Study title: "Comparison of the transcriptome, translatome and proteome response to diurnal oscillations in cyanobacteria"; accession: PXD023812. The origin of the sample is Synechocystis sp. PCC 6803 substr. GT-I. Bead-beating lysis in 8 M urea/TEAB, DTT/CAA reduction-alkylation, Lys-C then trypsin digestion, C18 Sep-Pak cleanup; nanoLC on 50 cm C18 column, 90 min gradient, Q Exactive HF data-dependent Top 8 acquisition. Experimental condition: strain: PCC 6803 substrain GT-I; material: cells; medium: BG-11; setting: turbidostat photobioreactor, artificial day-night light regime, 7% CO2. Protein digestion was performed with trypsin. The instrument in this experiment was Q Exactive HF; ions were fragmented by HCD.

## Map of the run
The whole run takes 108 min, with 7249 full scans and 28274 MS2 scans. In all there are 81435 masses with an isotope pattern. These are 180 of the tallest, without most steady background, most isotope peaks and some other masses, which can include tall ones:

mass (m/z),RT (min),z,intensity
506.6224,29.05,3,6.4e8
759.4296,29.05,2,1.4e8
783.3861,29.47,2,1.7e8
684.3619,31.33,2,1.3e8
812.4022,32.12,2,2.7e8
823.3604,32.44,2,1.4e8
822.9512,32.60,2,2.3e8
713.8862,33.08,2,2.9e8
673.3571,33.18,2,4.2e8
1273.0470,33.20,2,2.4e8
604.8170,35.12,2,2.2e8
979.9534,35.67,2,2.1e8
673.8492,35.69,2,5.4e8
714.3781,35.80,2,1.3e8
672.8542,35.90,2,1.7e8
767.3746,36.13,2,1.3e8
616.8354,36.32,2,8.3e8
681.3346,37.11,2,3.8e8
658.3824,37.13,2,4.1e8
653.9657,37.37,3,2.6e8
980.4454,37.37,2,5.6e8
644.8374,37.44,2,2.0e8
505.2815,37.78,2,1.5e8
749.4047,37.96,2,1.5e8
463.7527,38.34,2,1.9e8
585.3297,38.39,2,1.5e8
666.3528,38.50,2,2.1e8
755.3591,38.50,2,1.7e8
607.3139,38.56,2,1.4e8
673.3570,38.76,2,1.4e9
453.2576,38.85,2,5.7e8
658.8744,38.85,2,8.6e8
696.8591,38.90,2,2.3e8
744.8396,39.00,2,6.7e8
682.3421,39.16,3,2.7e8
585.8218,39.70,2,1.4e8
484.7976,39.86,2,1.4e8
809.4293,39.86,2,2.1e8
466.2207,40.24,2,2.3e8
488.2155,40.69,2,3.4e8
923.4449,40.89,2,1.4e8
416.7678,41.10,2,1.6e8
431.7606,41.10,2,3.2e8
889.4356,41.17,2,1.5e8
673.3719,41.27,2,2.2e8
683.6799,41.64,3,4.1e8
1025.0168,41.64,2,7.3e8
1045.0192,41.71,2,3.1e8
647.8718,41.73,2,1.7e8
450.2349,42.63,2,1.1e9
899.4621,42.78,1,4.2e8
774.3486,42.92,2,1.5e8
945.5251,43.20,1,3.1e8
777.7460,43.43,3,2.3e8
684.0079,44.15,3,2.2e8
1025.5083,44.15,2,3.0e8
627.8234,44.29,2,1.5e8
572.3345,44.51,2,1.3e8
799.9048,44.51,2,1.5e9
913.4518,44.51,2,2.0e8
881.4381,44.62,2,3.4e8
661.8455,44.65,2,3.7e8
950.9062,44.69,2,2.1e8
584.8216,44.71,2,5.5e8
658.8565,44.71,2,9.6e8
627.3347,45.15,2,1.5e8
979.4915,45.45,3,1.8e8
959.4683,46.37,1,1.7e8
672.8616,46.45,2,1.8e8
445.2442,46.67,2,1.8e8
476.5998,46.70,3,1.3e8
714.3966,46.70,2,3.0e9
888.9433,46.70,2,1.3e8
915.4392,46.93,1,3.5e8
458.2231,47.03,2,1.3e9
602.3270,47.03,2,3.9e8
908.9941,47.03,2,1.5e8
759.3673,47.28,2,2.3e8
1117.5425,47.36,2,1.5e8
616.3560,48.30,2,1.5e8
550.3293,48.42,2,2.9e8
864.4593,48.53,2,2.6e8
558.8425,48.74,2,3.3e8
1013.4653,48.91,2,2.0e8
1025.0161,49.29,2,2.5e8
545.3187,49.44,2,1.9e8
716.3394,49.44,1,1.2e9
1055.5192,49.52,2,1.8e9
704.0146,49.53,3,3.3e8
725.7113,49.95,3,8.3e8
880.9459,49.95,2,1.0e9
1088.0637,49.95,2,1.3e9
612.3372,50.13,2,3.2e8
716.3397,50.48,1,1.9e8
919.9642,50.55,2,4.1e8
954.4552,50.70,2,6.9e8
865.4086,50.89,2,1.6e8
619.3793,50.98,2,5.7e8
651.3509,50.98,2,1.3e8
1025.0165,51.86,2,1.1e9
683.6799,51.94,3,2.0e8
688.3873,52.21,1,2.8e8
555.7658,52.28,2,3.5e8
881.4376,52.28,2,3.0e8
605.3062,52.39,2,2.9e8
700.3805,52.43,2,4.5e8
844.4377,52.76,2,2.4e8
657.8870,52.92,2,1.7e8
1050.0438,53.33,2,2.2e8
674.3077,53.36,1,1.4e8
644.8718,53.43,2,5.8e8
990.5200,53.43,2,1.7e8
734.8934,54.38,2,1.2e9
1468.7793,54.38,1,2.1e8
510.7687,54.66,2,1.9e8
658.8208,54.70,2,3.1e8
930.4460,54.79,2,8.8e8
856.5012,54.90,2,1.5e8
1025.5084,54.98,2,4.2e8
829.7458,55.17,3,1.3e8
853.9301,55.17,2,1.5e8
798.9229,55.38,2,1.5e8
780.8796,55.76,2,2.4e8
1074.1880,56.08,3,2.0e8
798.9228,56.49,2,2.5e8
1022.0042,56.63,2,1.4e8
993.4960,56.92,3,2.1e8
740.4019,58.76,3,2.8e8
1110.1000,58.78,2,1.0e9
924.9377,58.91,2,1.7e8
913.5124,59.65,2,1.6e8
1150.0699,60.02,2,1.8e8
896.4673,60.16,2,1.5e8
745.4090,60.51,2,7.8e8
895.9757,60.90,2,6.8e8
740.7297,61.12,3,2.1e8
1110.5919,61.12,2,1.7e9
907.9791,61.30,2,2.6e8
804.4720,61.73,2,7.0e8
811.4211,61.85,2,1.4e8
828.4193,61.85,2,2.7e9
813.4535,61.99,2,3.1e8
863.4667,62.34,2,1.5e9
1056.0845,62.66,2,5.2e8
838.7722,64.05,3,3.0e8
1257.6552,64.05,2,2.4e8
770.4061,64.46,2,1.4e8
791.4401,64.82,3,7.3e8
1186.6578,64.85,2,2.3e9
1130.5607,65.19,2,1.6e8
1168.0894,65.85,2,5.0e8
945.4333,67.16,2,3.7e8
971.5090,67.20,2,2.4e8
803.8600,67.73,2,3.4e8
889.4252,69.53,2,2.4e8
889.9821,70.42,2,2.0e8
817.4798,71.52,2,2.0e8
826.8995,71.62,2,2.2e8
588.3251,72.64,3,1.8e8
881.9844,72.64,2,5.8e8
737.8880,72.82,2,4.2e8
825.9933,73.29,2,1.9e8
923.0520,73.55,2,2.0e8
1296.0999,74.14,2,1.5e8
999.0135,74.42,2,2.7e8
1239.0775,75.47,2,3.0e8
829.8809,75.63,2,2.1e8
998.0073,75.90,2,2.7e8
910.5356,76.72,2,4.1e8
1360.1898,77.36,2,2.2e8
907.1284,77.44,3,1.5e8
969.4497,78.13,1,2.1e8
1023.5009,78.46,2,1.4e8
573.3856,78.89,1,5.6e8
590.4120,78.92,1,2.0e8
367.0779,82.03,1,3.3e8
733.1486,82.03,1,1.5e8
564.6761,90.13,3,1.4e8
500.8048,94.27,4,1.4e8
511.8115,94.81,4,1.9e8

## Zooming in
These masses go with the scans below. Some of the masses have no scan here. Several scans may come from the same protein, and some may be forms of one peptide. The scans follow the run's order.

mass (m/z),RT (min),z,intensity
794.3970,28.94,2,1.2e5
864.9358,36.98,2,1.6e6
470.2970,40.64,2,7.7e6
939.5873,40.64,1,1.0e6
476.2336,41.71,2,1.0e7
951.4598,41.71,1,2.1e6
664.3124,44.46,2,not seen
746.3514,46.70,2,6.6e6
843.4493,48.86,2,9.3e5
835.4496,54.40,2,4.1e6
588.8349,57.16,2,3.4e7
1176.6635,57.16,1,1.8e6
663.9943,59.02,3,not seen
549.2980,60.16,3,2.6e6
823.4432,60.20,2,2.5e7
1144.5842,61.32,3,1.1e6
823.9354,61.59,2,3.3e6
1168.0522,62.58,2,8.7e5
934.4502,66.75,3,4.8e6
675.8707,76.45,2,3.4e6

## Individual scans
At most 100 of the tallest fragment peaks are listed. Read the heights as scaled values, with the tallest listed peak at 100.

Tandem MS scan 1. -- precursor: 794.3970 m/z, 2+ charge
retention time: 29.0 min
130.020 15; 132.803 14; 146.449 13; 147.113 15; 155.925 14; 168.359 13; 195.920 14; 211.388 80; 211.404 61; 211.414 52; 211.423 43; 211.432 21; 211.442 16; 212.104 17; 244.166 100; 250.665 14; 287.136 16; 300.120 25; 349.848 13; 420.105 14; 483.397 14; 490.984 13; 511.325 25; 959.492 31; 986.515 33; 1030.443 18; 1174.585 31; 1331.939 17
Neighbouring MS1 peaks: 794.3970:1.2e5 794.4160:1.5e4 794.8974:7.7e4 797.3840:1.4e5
Likeliest peptide: GTAGDTVDTTGTPAVPK
Estimated confidence: good
Runners-up: none
Source protein: Slr0442 protein (slr0442, P74375)
Assigned peaks:
mz,ion
147.113,y1
212.104,b3-18
244.166,y2
287.136,b4
511.325,y5
986.515,y10

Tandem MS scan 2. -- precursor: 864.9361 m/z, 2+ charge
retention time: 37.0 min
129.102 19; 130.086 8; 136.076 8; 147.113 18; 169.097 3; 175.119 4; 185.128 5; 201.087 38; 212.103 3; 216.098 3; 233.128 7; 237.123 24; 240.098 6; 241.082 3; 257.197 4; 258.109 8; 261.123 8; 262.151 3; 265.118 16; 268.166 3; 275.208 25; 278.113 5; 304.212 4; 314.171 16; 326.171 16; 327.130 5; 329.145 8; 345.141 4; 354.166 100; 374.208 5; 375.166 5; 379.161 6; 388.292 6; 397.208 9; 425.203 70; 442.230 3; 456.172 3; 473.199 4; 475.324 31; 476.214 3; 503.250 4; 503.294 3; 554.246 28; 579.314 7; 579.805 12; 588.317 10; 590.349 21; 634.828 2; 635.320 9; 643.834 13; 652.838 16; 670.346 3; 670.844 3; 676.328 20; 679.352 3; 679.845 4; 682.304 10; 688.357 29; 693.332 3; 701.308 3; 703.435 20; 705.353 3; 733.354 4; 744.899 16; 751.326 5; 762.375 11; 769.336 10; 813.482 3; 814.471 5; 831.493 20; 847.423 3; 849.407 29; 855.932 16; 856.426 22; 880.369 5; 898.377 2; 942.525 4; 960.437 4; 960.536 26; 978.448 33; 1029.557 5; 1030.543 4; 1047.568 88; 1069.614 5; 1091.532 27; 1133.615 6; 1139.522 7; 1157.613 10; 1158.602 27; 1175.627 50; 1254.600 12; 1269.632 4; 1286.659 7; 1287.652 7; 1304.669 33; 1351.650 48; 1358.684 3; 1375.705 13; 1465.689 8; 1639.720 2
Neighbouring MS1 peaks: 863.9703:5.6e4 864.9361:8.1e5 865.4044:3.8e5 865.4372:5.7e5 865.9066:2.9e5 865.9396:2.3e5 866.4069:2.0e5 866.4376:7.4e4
Likeliest peptide: [Gln->pyro-Glu]-QELAEQSEQLDSIKK
Estimated confidence: firm
Runners-up: none
Source protein: Protein GrpE (grpE, Q59978)
Assigned peaks:
mz,ion
129.102,y1-18
130.086,y1-17
147.113,y1
185.128,internal LA
201.087,internal AE
216.098,internal QS
240.098,internal EQ-18
241.082,b2
257.197,y2-18
258.109,internal EQ
275.208,y2
314.171,internal ELA
326.171,a3
327.130,internal EQS-18
329.145,internal AEQ
345.141,internal EQS
354.166,b3
388.292,y3
397.208,a4
425.203,b4
442.230,internal LAEQ
473.199,internal QSEQ
475.324,y4
554.246,b5
579.314,y10-18^2
579.805,y10-17^2
588.317,y10^2
590.349,y5
643.834,y11-18^2
652.838,y11^2
679.352,y12-18^2
679.845,y12-17^2
682.304,b6
688.357,y12^2
703.435,y6
744.899,y13^2
751.326,b7-18
769.336,b7
813.482,y7-18
814.471,y7-17
831.493,y7
855.932,prec-18^2
856.426,prec-17^2
880.369,b8-18
898.377,b8
942.525,y8-18
960.536,y8
1029.557,y9-18
1030.543,y9-17
1047.568,y9
1139.522,b10
1157.613,y10-18
1158.602,y10-17
1175.627,y10
1286.659,y11-18
1287.652,y11-17
1304.669,y11
1358.684,y12-17
1375.705,y12
Likely interfering peptide: TYNPYLESGDSGALSR, 2+, precursor 865.41. Ions: y1 175.119, y2 262.151, b2 265.118, b3 379.161, b4 476.214, y5 503.294, y7 705.353, y8 762.375, y9 849.407, y10 978.448, y11 1091.532, y12 1254.600, y13 1351.650, y14 1465.689

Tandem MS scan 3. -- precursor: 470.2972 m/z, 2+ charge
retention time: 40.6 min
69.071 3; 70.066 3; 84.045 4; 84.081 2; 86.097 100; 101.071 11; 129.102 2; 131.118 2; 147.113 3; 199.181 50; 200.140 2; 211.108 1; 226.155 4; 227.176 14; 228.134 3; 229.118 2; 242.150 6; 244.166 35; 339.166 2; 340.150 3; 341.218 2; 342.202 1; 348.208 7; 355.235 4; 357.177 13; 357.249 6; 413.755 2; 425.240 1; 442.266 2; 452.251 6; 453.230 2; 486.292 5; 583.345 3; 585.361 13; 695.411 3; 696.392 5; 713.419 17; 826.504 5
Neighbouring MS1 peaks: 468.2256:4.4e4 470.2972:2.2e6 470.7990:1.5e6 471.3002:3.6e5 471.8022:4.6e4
Likeliest peptide: ILQVEIPK
Estimated confidence: firm
Runners-up: none
Source protein: Transcription termination/antitermination protein NusG (nusG, P36265)
Assigned peaks:
mz,ion
70.066,immonium P
84.045,immonium E-18
84.081,immonium K-17
86.097,immonium L/I
101.071,immonium Q
129.102,y1-18
147.113,y1
199.181,a2
200.140,internal QV-28
211.108,internal VE-18
226.155,y2-18
227.176,b2
228.134,internal QV
229.118,internal VE
242.150,internal LQ
244.166,y2
339.166,internal QVE-18
341.218,internal LQV
342.202,internal VEI
348.208,y6-18^2
355.235,b3
357.177,internal QVE
357.249,y3
413.755,y7^2
486.292,y4
583.345,b5
585.361,y5
695.411,y6-18
696.392,y6-17
713.419,y6
826.504,y7

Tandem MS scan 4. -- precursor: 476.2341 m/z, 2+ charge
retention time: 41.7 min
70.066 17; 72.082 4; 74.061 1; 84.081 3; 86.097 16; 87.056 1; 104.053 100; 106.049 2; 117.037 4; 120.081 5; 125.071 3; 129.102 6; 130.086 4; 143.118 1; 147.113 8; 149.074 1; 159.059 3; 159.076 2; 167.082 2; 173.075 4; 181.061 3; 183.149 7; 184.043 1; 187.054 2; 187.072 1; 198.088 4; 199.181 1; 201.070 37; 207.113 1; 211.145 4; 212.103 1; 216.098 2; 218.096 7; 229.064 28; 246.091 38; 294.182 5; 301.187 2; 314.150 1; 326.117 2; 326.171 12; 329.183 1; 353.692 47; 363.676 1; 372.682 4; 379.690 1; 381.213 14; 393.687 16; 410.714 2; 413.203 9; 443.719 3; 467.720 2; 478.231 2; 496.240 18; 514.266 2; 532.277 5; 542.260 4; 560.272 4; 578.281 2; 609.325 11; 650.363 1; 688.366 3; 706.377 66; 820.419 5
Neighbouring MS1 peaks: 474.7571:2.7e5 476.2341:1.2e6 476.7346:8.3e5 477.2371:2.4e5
Likeliest peptide: MNPLDSFK
Estimated confidence: firm
Runners-up: none
Source protein: Slr1619 protein (slr1619, P72897)
Assigned peaks:
mz,ion
70.066,immonium P
84.081,immonium K-17
86.097,immonium L/I
87.056,immonium N
104.053,immonium M
120.081,immonium F
129.102,y1-18
130.086,y1-17
147.113,y1
183.149,internal PL-28
211.145,internal PL
212.103,internal NP
218.096,a2
229.064,b2-17
246.091,b2
294.182,y2
326.117,b3-17
326.171,internal PLD
353.692,y6^2
381.213,y3
410.714,y7^2
413.203,internal PLDS
467.720,prec-17^2
478.231,y4-18
496.240,y4
560.272,internal PLDSF
609.325,y5
688.366,y6-18
706.377,y6
820.419,y7

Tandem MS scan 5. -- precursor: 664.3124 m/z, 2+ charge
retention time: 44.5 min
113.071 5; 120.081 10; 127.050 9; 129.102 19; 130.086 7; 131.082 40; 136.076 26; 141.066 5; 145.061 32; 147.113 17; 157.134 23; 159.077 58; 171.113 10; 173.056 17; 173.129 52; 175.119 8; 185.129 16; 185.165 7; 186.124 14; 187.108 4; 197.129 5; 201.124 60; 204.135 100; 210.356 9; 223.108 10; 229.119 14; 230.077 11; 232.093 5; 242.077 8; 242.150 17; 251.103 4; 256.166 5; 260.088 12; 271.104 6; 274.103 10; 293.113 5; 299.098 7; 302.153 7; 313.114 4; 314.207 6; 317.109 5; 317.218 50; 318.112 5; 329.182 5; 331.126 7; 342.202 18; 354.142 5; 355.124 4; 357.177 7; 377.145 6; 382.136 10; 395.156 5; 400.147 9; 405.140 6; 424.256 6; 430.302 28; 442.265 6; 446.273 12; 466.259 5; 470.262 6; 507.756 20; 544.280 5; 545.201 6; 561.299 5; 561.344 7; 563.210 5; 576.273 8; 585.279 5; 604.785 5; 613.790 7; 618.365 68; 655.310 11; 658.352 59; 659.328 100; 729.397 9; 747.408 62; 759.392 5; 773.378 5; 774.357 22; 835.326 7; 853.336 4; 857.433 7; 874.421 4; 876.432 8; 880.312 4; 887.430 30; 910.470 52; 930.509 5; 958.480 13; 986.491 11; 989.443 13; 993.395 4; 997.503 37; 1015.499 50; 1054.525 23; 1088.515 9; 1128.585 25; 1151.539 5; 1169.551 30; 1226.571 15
Likeliest peptide: TGN[Deamidated]GSYEGMLLGK
Estimated confidence: firm
Runners-up: none
Source protein: Slr0442 protein (slr0442, P74375)
Assigned peaks:
mz,ion
127.050,internal GS-18
129.102,y1-18
130.086,y1-17
131.082,a2
136.076,immonium Y
141.066,b2-18
145.061,internal GS
147.113,y1
159.077,b2
171.113,internal LG
173.056,internal GN[Deamidated]
186.124,y2-18
187.108,y2-17
204.135,y2
223.108,internal SY-28
230.077,internal GN[Deamidated]G
242.077,internal N[Deamidated]GS-18
251.103,internal SY
260.088,internal N[Deamidated]GS
274.103,b3
293.113,internal YE
302.153,internal GML
313.114,b4-18
317.109,internal GN[Deamidated]GS
317.218,y3
318.112,internal EGM
331.126,b4
400.147,b5-18
430.302,y4
561.344,y5
563.210,b6-18
576.273,y11-18^2
585.279,y11^2
604.785,y12-18^2
613.790,y12^2
618.365,y6
655.310,prec-18^2
729.397,y7-18
747.408,y7
880.312,b9-18
910.470,y8
993.395,b10-18
997.503,y9
1054.525,y10
1151.539,y11-18
1169.551,y11
1226.571,y12

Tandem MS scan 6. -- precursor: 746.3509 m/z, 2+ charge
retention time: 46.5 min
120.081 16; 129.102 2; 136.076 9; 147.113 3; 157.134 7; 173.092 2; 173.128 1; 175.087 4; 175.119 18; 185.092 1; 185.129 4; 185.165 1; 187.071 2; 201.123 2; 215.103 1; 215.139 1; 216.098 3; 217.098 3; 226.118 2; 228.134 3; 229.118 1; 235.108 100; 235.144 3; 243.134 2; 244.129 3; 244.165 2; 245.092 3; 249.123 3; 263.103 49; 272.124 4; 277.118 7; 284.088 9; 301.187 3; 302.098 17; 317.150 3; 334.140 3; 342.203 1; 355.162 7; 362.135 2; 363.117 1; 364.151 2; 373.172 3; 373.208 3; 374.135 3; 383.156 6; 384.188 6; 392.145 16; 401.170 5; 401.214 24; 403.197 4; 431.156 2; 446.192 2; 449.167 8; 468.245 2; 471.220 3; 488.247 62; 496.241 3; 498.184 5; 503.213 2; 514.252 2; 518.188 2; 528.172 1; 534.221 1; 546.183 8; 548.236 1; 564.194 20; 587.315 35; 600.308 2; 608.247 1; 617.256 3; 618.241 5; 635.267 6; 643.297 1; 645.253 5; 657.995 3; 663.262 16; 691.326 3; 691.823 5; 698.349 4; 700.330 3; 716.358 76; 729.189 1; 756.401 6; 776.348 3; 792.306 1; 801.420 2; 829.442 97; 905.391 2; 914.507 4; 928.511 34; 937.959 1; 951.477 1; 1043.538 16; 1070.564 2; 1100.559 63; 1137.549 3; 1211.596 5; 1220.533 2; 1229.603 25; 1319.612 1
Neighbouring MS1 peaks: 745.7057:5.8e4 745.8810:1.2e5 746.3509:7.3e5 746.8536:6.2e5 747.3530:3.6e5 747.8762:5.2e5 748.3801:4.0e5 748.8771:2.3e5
Likeliest peptide: DFEGDVIEVSPER
Estimated confidence: firm
Runners-up: none
Source protein: Transcription termination/antitermination protein NusG (nusG, P36265)
Assigned peaks:
mz,ion
120.081,immonium F
175.119,y1
185.092,internal SP
187.071,internal EG
201.123,internal EV-28
215.103,internal DV
215.139,internal IE-28
229.118,internal EV
235.108,a2
243.134,internal IE
245.092,b2-18
249.123,internal FE-28
263.103,b2
272.124,internal GDV
277.118,internal FE
284.088,internal EGD-18
302.098,internal EGD
334.140,internal FEG
342.203,internal VIE
364.151,a3
374.135,b3-18
384.188,y3-17
392.145,b3
401.170,internal EGDV
401.214,y3
431.156,b4-18
449.167,b4
471.220,y4-17
488.247,y4
546.183,b5-18
564.194,b5
587.315,y5
635.267,a6
645.253,b6-18
663.262,b6
698.349,y6-18
716.358,y6
776.348,b7
829.442,y7
905.391,b8
928.511,y8
1043.538,y9
1100.559,y10
1211.596,y11-18
1229.603,y11

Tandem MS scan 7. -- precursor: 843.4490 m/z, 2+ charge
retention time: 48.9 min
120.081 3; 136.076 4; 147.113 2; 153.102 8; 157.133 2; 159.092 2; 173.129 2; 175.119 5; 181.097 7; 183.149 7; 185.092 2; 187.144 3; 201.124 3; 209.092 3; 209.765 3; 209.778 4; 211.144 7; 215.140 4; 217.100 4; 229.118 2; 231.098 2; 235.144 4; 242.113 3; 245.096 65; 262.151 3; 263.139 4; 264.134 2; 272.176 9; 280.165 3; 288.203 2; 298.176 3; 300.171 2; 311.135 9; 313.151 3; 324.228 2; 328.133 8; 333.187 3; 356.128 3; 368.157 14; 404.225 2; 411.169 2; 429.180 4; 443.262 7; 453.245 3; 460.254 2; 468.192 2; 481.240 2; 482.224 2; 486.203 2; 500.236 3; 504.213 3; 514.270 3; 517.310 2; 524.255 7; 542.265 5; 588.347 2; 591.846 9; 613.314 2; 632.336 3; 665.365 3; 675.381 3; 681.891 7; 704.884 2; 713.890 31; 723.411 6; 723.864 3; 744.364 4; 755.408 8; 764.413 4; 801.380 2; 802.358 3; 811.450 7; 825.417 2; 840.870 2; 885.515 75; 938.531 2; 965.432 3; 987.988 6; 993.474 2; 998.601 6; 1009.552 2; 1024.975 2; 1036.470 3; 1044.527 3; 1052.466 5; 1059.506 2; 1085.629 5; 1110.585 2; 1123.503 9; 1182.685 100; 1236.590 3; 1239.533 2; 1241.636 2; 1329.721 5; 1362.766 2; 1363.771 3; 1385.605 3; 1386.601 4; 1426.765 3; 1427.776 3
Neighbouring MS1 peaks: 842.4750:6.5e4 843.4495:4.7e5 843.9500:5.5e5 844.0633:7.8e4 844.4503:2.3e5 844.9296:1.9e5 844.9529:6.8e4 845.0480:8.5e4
Likeliest peptide: ASTPM[Oxidation]PSIPLSALASAR
Estimated confidence: firm
Runners-up: none
Source protein: Slr0442 protein (slr0442, P74375)
Assigned peaks:
mz,ion
173.129,internal SI-28
175.119,y1
183.149,internal IP-28
185.092,internal PS
201.124,internal SI
211.144,internal IP
217.100,internal PM[Oxidation]-28
242.113,b3-18
245.096,internal PM[Oxidation]
280.165,internal PSI-18
298.176,internal PSI
324.228,internal IPL
333.187,y3
404.225,y4
429.180,internal PM[Oxidation]PS
443.262,y9^2
486.203,b5-18
504.213,b5
517.310,y5
542.265,internal PM[Oxidation]PSI
588.347,y6
591.846,y12^2
665.365,y13^2
675.381,y7
681.891,y14-64^2
704.884,y14-18^2
713.890,y14^2
755.408,y15-18^2
764.413,y15^2
801.380,b8
811.450,prec-64^2
885.515,y9
998.601,y10
1085.629,y11
1182.685,y12
1329.721,y13
1362.766,y14-64
1363.771,y14-64 13C
1426.765,y14
1427.776,y14 13C

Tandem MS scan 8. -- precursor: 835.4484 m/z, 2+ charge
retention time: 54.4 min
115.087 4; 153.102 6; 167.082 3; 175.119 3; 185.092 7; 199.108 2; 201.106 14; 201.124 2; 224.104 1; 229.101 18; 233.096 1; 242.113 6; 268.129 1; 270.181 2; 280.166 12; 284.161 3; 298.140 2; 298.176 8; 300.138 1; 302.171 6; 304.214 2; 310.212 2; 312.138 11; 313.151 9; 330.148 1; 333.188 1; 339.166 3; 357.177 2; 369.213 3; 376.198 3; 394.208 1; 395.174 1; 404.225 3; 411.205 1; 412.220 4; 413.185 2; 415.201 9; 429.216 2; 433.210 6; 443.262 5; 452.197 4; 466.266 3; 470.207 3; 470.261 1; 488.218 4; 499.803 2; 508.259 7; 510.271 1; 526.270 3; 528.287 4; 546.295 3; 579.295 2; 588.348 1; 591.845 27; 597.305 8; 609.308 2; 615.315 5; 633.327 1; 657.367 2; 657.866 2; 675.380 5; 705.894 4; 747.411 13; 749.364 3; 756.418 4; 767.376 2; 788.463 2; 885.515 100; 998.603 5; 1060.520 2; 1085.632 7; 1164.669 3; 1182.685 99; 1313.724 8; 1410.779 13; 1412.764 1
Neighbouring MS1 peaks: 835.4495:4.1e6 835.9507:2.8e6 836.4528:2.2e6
Relative to scan 7, the neutral mass is about 16.00 Da lighter. Shared peaks include that scan's y6, y7, y9, y9^2, y10, y11, y12 and y12^2. Moved by the same mass, divided by the ion's charge: scan 7's b5 to 488.218, y13 to 1313.724, y13^2 to 657.367, y14 to 1410.779, y14^2 to 705.894.
Likeliest peptide: ASTPMPSIPLSALASAR
Estimated confidence: firm
Runners-up: none
Source protein: Slr0442 protein (slr0442, P74375)
Assigned peaks:
mz,ion
167.082,internal PS-18
175.119,y1
185.092,internal PS
199.108,internal TP
201.106,internal PM-28
201.124,internal SI
229.101,internal PM
242.113,b3-18
280.166,internal PSI-18
298.176,internal PSI
312.138,internal TPM-18
330.148,internal TPM
333.188,y3
339.166,b4-18
357.177,b4
369.213,internal PLSA
404.225,y4
413.185,internal PMPS
429.216,internal MPSI
443.262,y9^2
470.207,b5-18
488.218,b5
499.803,y10^2
526.270,internal PMPSI
588.348,y6
591.845,y12^2
657.367,y13^2
657.866,y13^2 13C
675.380,y7
705.894,y14^2
747.411,y15-18^2
756.418,y15^2
767.376,b8-18
788.463,y8
885.515,y9
998.603,y10
1085.632,y11
1164.669,y12-18
1182.685,y12
1313.724,y13
1410.779,y14

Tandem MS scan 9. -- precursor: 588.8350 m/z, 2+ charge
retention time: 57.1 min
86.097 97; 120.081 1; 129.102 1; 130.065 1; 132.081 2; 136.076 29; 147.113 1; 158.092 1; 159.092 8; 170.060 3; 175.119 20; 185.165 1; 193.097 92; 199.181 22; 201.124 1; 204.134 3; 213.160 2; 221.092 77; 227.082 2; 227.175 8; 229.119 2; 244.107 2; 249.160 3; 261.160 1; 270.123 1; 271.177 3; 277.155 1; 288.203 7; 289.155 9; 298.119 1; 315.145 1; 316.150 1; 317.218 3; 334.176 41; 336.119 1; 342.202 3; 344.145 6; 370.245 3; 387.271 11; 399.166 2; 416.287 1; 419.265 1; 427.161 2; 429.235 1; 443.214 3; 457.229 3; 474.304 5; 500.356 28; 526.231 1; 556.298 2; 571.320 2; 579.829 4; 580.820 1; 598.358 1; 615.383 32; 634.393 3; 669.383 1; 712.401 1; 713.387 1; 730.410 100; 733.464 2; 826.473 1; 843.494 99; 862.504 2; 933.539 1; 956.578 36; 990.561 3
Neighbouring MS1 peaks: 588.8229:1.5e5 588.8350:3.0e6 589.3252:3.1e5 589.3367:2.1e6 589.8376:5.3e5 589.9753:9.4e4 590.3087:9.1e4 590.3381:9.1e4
Likeliest peptide: GYLLDDIVLR
Estimated confidence: firm
Runners-up: none
Source protein: Protein GrpE (grpE, Q59978)
Assigned peaks:
mz,ion
86.097,immonium L/I
136.076,immonium Y
158.092,y1-17
175.119,y1
185.165,internal IV-28
193.097,a2
199.181,internal LL-28
201.124,internal LD-28
213.160,internal IV
221.092,b2
227.175,internal LL
229.119,internal LD
249.160,internal YL-28
271.177,y2-17
277.155,internal YL
288.203,y2
334.176,b3
342.202,internal LLD
344.145,internal LDD
370.245,y3-17
387.271,y3
443.214,internal DDIV
457.229,internal LLDD
500.356,y4
579.829,prec-18^2
598.358,y5-17
615.383,y5
712.401,y6-18
713.387,y6-17
730.410,y6
826.473,y7-17
843.494,y7
956.578,y8
Likely interfering peptide: WGAEVFAVLGK, 2+, precursor 588.82. Ions: y1 147.113, y2 204.134, b2 244.107, b3 315.145, y3 317.218, y4 416.287, y6 634.393, y7 733.464, y8 862.504, y9 933.539, y10 990.561

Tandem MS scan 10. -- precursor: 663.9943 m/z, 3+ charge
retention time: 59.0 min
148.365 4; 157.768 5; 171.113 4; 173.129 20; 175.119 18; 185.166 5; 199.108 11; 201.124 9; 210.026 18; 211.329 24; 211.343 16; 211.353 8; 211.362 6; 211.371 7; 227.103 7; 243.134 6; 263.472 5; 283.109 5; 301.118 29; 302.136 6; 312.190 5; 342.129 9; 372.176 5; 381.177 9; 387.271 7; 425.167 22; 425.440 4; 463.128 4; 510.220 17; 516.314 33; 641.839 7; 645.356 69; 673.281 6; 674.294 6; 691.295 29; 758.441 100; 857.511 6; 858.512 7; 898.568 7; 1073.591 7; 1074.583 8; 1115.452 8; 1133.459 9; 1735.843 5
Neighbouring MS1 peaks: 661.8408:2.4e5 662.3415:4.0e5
Likeliest peptide: EPTAEYPEDTVIEELVR
Estimated confidence: firm
Runners-up: none
Source protein: Protein GrpE (grpE, Q59978)
Assigned peaks:
mz,ion
173.129,internal TV-28
175.119,y1
199.108,a2
201.124,internal TV
227.103,b2
243.134,internal IE
302.136,internal TAE
342.129,internal PED
372.176,internal IEE
381.177,b4-18
387.271,y3
510.220,b5-18
516.314,y4
645.356,y5
673.281,b6-18
691.295,b6
758.441,y6
857.511,y7
1073.591,y9
1115.452,b10-18
1133.459,b10

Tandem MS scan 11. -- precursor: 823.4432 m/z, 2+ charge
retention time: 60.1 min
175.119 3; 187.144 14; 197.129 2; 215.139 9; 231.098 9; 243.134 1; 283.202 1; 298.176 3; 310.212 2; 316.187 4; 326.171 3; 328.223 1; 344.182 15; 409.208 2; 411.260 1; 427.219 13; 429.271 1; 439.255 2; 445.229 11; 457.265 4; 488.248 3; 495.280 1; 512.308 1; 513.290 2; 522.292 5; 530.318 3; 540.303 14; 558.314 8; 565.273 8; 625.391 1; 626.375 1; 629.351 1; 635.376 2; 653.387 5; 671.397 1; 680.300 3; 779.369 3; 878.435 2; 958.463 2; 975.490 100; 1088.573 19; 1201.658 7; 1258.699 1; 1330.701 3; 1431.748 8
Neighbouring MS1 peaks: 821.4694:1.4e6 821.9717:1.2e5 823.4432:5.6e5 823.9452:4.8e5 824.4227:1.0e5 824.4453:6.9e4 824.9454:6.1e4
Likeliest peptide: TITELLPVVDNFER
Estimated confidence: firm
Runners-up: none
Source protein: Protein GrpE (grpE, Q59978)
Assigned peaks:
mz,ion
175.119,y1
187.144,a2
197.129,b2-18
215.139,b2
231.098,internal TE
243.134,internal EL
298.176,b3-18
310.212,internal LPV
316.187,b3
326.171,internal ITE-18
344.182,internal ITE
427.219,b4-18
445.229,b4
457.265,internal ITEL
488.248,y8^2
530.318,a5
540.303,b5-18
558.314,b5
565.273,y4
653.387,b6-18
671.397,b6
680.300,y5
779.369,y6
878.435,y7
958.463,y8-17
975.490,y8
1088.573,y9
1201.658,y10
1330.701,y11
1431.748,y12

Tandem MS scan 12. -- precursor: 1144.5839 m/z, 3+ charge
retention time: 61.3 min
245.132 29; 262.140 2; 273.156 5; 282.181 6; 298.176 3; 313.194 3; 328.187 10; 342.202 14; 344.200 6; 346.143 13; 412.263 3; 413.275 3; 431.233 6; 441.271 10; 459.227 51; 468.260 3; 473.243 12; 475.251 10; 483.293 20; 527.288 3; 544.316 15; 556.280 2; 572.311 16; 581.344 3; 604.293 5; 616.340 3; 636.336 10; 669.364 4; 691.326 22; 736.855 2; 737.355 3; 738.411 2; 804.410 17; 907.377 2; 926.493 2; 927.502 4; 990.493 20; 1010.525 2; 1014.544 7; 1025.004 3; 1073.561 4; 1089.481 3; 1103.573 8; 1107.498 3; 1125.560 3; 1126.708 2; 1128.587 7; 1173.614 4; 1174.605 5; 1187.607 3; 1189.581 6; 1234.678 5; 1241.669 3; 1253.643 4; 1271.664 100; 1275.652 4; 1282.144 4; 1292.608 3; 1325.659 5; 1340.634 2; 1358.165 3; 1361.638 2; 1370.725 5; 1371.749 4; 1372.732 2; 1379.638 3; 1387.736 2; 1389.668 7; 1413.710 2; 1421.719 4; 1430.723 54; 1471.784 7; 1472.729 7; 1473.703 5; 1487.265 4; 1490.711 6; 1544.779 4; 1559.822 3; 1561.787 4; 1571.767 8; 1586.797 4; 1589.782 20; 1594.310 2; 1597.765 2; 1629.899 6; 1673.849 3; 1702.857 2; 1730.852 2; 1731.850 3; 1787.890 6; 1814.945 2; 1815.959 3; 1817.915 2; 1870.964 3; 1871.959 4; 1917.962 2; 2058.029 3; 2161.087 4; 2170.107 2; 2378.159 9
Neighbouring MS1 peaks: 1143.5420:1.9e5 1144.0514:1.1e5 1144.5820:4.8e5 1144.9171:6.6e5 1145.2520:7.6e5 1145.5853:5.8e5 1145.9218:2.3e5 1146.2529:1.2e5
Likeliest peptide: LMVDIPISGKPGTSTFGGSDTVPALWISEGGVDK
Estimated confidence: firm
Runners-up: none
Source protein: Slr0442 protein (slr0442, P74375)
Assigned peaks:
mz,ion
245.132,b2
262.140,y2
273.156,internal SGK
282.181,internal PAL
298.176,internal PIS
328.187,internal VDI
344.200,b3
346.143,internal MVD
431.233,a4
459.227,b4
468.260,internal PALW
475.251,y5
483.293,internal PISGK
544.316,a5
572.311,b5
581.344,internal PALWI
604.293,y6
636.336,y12^2
669.364,b6
691.326,y7
804.410,y8
990.493,y9
1103.573,y10
1174.605,y11
1189.581,y24^2
1271.664,y12
1282.144,y26^2
1325.659,y27^2
1370.725,y13
1421.719,y29-18^2
1430.723,y29^2
1471.784,y14
1487.265,y30^2
1544.779,y31^2
1586.797,y15
1594.310,y32^2
1673.849,y16
1730.852,y17
1731.850,y17 13C
1787.890,y18
2161.087,b22
2378.159,y24

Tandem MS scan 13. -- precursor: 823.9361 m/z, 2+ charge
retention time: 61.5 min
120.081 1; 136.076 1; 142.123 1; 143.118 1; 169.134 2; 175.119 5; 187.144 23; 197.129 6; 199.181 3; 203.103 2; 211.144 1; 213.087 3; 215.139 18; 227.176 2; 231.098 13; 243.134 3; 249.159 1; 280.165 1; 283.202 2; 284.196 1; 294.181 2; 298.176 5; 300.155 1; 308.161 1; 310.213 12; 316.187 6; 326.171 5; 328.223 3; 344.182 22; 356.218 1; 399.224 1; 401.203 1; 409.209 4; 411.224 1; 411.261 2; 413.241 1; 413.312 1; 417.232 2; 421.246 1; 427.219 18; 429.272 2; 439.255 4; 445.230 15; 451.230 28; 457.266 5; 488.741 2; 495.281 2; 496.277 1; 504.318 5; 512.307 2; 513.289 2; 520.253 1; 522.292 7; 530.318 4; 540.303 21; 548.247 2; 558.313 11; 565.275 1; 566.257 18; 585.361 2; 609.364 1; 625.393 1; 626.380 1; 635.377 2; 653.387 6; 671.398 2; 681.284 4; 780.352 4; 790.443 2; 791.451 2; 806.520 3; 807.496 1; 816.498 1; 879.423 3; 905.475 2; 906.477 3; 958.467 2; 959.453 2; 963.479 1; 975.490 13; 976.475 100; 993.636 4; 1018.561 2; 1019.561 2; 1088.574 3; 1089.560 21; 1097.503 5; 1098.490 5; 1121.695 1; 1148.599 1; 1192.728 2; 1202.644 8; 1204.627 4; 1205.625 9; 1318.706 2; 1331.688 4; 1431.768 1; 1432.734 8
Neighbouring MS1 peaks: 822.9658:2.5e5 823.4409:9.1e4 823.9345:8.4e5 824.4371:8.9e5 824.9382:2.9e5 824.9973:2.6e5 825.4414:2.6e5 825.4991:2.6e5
Compared with scan 11, this peptide measures about 0.99 Da heavier. Recurring here: scan 11's b2, b3, b4, b5, b6 and y1. Moved by the same mass: scan 11's y4 to 566.257, y5 to 681.284, y6 to 780.352, y7 to 879.423, y8 to 976.475.
Likeliest peptide: TITELLPVVDN[Deamidated]FER
Estimated confidence: firm
Runners-up: none
Source protein: Protein GrpE (grpE, Q59978)
Assigned peaks:
mz,ion
120.081,immonium F
175.119,y1
187.144,a2
197.129,b2-18
199.181,internal LL-28
203.103,internal TE-28
211.144,internal LP
213.087,internal TE-18
215.139,b2
227.176,internal LL
231.098,internal TE
243.134,internal EL
298.176,b3-18
310.213,internal LPV
316.187,b3
326.171,internal ITE-18
344.182,internal ITE
356.218,internal ELL
411.224,internal PVVD
417.232,a4
427.219,b4-18
445.230,b4
451.230,y3
457.266,internal ITEL
488.741,y8^2
530.318,a5
540.303,b5-18
548.247,y4-18
558.313,b5
566.257,y4
653.387,b6-18
671.398,b6
681.284,y5
780.352,y6
879.423,y7
958.467,y8-18
959.453,y8-17
976.475,y8
1089.560,y9
1202.644,y10
1331.688,y11
1432.734,y12

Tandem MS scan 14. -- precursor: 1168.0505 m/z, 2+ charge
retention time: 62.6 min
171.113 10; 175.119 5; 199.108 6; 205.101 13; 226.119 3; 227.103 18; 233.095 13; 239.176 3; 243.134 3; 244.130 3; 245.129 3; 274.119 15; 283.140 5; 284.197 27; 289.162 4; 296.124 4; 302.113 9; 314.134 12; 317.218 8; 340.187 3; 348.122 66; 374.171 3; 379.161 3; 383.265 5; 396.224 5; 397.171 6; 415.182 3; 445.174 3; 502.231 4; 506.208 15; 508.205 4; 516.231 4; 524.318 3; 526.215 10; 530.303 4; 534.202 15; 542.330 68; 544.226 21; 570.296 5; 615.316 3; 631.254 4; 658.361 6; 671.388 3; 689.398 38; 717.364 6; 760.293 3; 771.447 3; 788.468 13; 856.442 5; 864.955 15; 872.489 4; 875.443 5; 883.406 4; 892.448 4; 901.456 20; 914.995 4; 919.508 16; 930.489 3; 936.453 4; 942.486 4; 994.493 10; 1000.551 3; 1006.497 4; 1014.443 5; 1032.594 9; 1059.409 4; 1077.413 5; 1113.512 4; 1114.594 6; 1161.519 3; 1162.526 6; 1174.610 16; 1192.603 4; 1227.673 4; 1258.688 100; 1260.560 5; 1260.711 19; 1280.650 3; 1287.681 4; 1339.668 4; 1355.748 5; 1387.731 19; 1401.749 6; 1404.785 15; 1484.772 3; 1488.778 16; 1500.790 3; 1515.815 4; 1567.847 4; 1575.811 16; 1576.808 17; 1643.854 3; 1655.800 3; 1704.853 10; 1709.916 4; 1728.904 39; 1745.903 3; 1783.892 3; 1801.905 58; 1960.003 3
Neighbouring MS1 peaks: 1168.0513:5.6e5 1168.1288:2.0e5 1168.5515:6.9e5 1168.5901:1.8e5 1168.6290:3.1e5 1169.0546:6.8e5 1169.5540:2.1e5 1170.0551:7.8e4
Likeliest peptide: TMDWPESTEPELMVFPQGIK
Estimated confidence: firm
Runners-up: none
Source protein: Slr1772 protein (slr1772, P72765)
Assigned peaks:
mz,ion
171.113,internal GI
199.108,internal PE-28
205.101,a2
226.119,internal PQ
227.103,internal PE
233.095,b2
243.134,internal EL
245.129,internal FP
274.119,internal DW-28
283.140,internal PQG
296.124,internal PES-18
302.113,internal DW
314.134,internal PES
317.218,y3
340.187,internal PEL
348.122,b3
396.224,internal PQGI
415.182,internal PEST
506.208,a4
534.202,b4
542.330,y5
544.226,internal PESTE
570.296,internal PELMV
631.254,b5
689.398,y6
717.364,internal PELMVF
760.293,b6
771.447,y7-17
788.468,y7
892.448,y16-18^2
901.456,y16^2
919.508,y8
994.493,y17^2
1032.594,y9
1059.409,b9-18
1077.413,b9
1258.688,y11
1387.731,y12
1488.778,y13
1575.811,y14
1576.808,y14 13C
1704.853,y15
1783.892,y16-18
1801.905,y16

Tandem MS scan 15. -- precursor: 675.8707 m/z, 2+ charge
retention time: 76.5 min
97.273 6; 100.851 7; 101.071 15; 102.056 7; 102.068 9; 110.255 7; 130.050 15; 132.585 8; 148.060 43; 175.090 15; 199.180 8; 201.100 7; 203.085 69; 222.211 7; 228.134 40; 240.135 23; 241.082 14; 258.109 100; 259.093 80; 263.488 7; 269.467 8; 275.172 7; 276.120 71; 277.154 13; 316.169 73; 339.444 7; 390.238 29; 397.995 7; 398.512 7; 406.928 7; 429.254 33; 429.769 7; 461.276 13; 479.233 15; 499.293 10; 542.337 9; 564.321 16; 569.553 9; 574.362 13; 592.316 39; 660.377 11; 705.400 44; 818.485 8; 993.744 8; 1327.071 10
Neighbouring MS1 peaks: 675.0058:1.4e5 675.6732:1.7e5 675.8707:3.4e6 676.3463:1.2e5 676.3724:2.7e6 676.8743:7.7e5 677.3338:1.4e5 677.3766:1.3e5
Likeliest peptide: MALLYLLGTVQE
Estimated confidence: firm
Runners-up: none
Source protein: Aspartate carbamoyltransferase catalytic subunit (pyrB, P74163)
Assigned peaks:
mz,ion
101.071,immonium Q
102.056,immonium E
130.050,y1-18
148.060,y1
175.090,a2
203.085,b2
228.134,internal VQ
258.109,y2-18
259.093,y2-17
276.120,y2
277.154,internal LY
316.169,b3
390.238,internal LLY
429.254,b4
461.276,internal ALLY
564.321,a5
592.316,b5
705.400,b6
818.485,b7

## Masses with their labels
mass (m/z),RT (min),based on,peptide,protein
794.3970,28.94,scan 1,GTAGDTVDTTGTPAVPK,Slr0442 protein (P74375)
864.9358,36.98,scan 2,[Gln->pyro-Glu]-QELAEQSEQLDSIKK,grpE
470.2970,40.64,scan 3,ILQVEIPK,nusG
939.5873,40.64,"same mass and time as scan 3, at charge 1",ILQVEIPK,nusG
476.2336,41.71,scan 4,MNPLDSFK,Slr1619 protein (P72897)
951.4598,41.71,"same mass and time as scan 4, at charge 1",MNPLDSFK,Slr1619 protein (P72897)
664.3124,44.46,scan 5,TGN[Deamidated]GSYEGMLLGK,Slr0442 protein (P74375)
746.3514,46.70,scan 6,DFEGDVIEVSPER,nusG
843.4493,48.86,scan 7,ASTPM[Oxidation]PSIPLSALASAR,Slr0442 protein (P74375)
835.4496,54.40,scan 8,ASTPMPSIPLSALASAR,Slr0442 protein (P74375)
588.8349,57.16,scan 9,GYLLDDIVLR,grpE
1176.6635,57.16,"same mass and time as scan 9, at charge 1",GYLLDDIVLR,grpE
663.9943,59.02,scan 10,EPTAEYPEDTVIEELVR,grpE
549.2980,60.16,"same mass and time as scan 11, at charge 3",TITELLPVVDNFER,grpE
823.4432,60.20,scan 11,TITELLPVVDNFER,grpE
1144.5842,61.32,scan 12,LMVDIPISGKPGTSTFGGSDTVPALWISEGGVDK,Slr0442 protein (P74375)
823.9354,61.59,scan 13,TITELLPVVDN[Deamidated]FER,grpE
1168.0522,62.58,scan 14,TMDWPESTEPELMVFPQGIK,Slr1772 protein (P72765)
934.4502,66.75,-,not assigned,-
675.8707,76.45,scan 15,MALLYLLGTVQE,pyrB

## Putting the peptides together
- Scans 1, 5, 7, 8 and 12: 4 peptides of Slr0442 protein (slr0442, P74375). These scans cover residues 209-259, 300-316 and 433-445 of its 611 residues.
- Scans 2, 9, 10, 11 and 13: 4 peptides of Protein GrpE (grpE, Q59978). These scans cover residues 84-98, 129-142 and 198-224 of its 249 residues.
- Scans 3 and 6: 2 peptides of Transcription termination/antitermination protein NusG (nusG, P36265). These scans cover residues 53-60 and 166-178 of its 205 residues.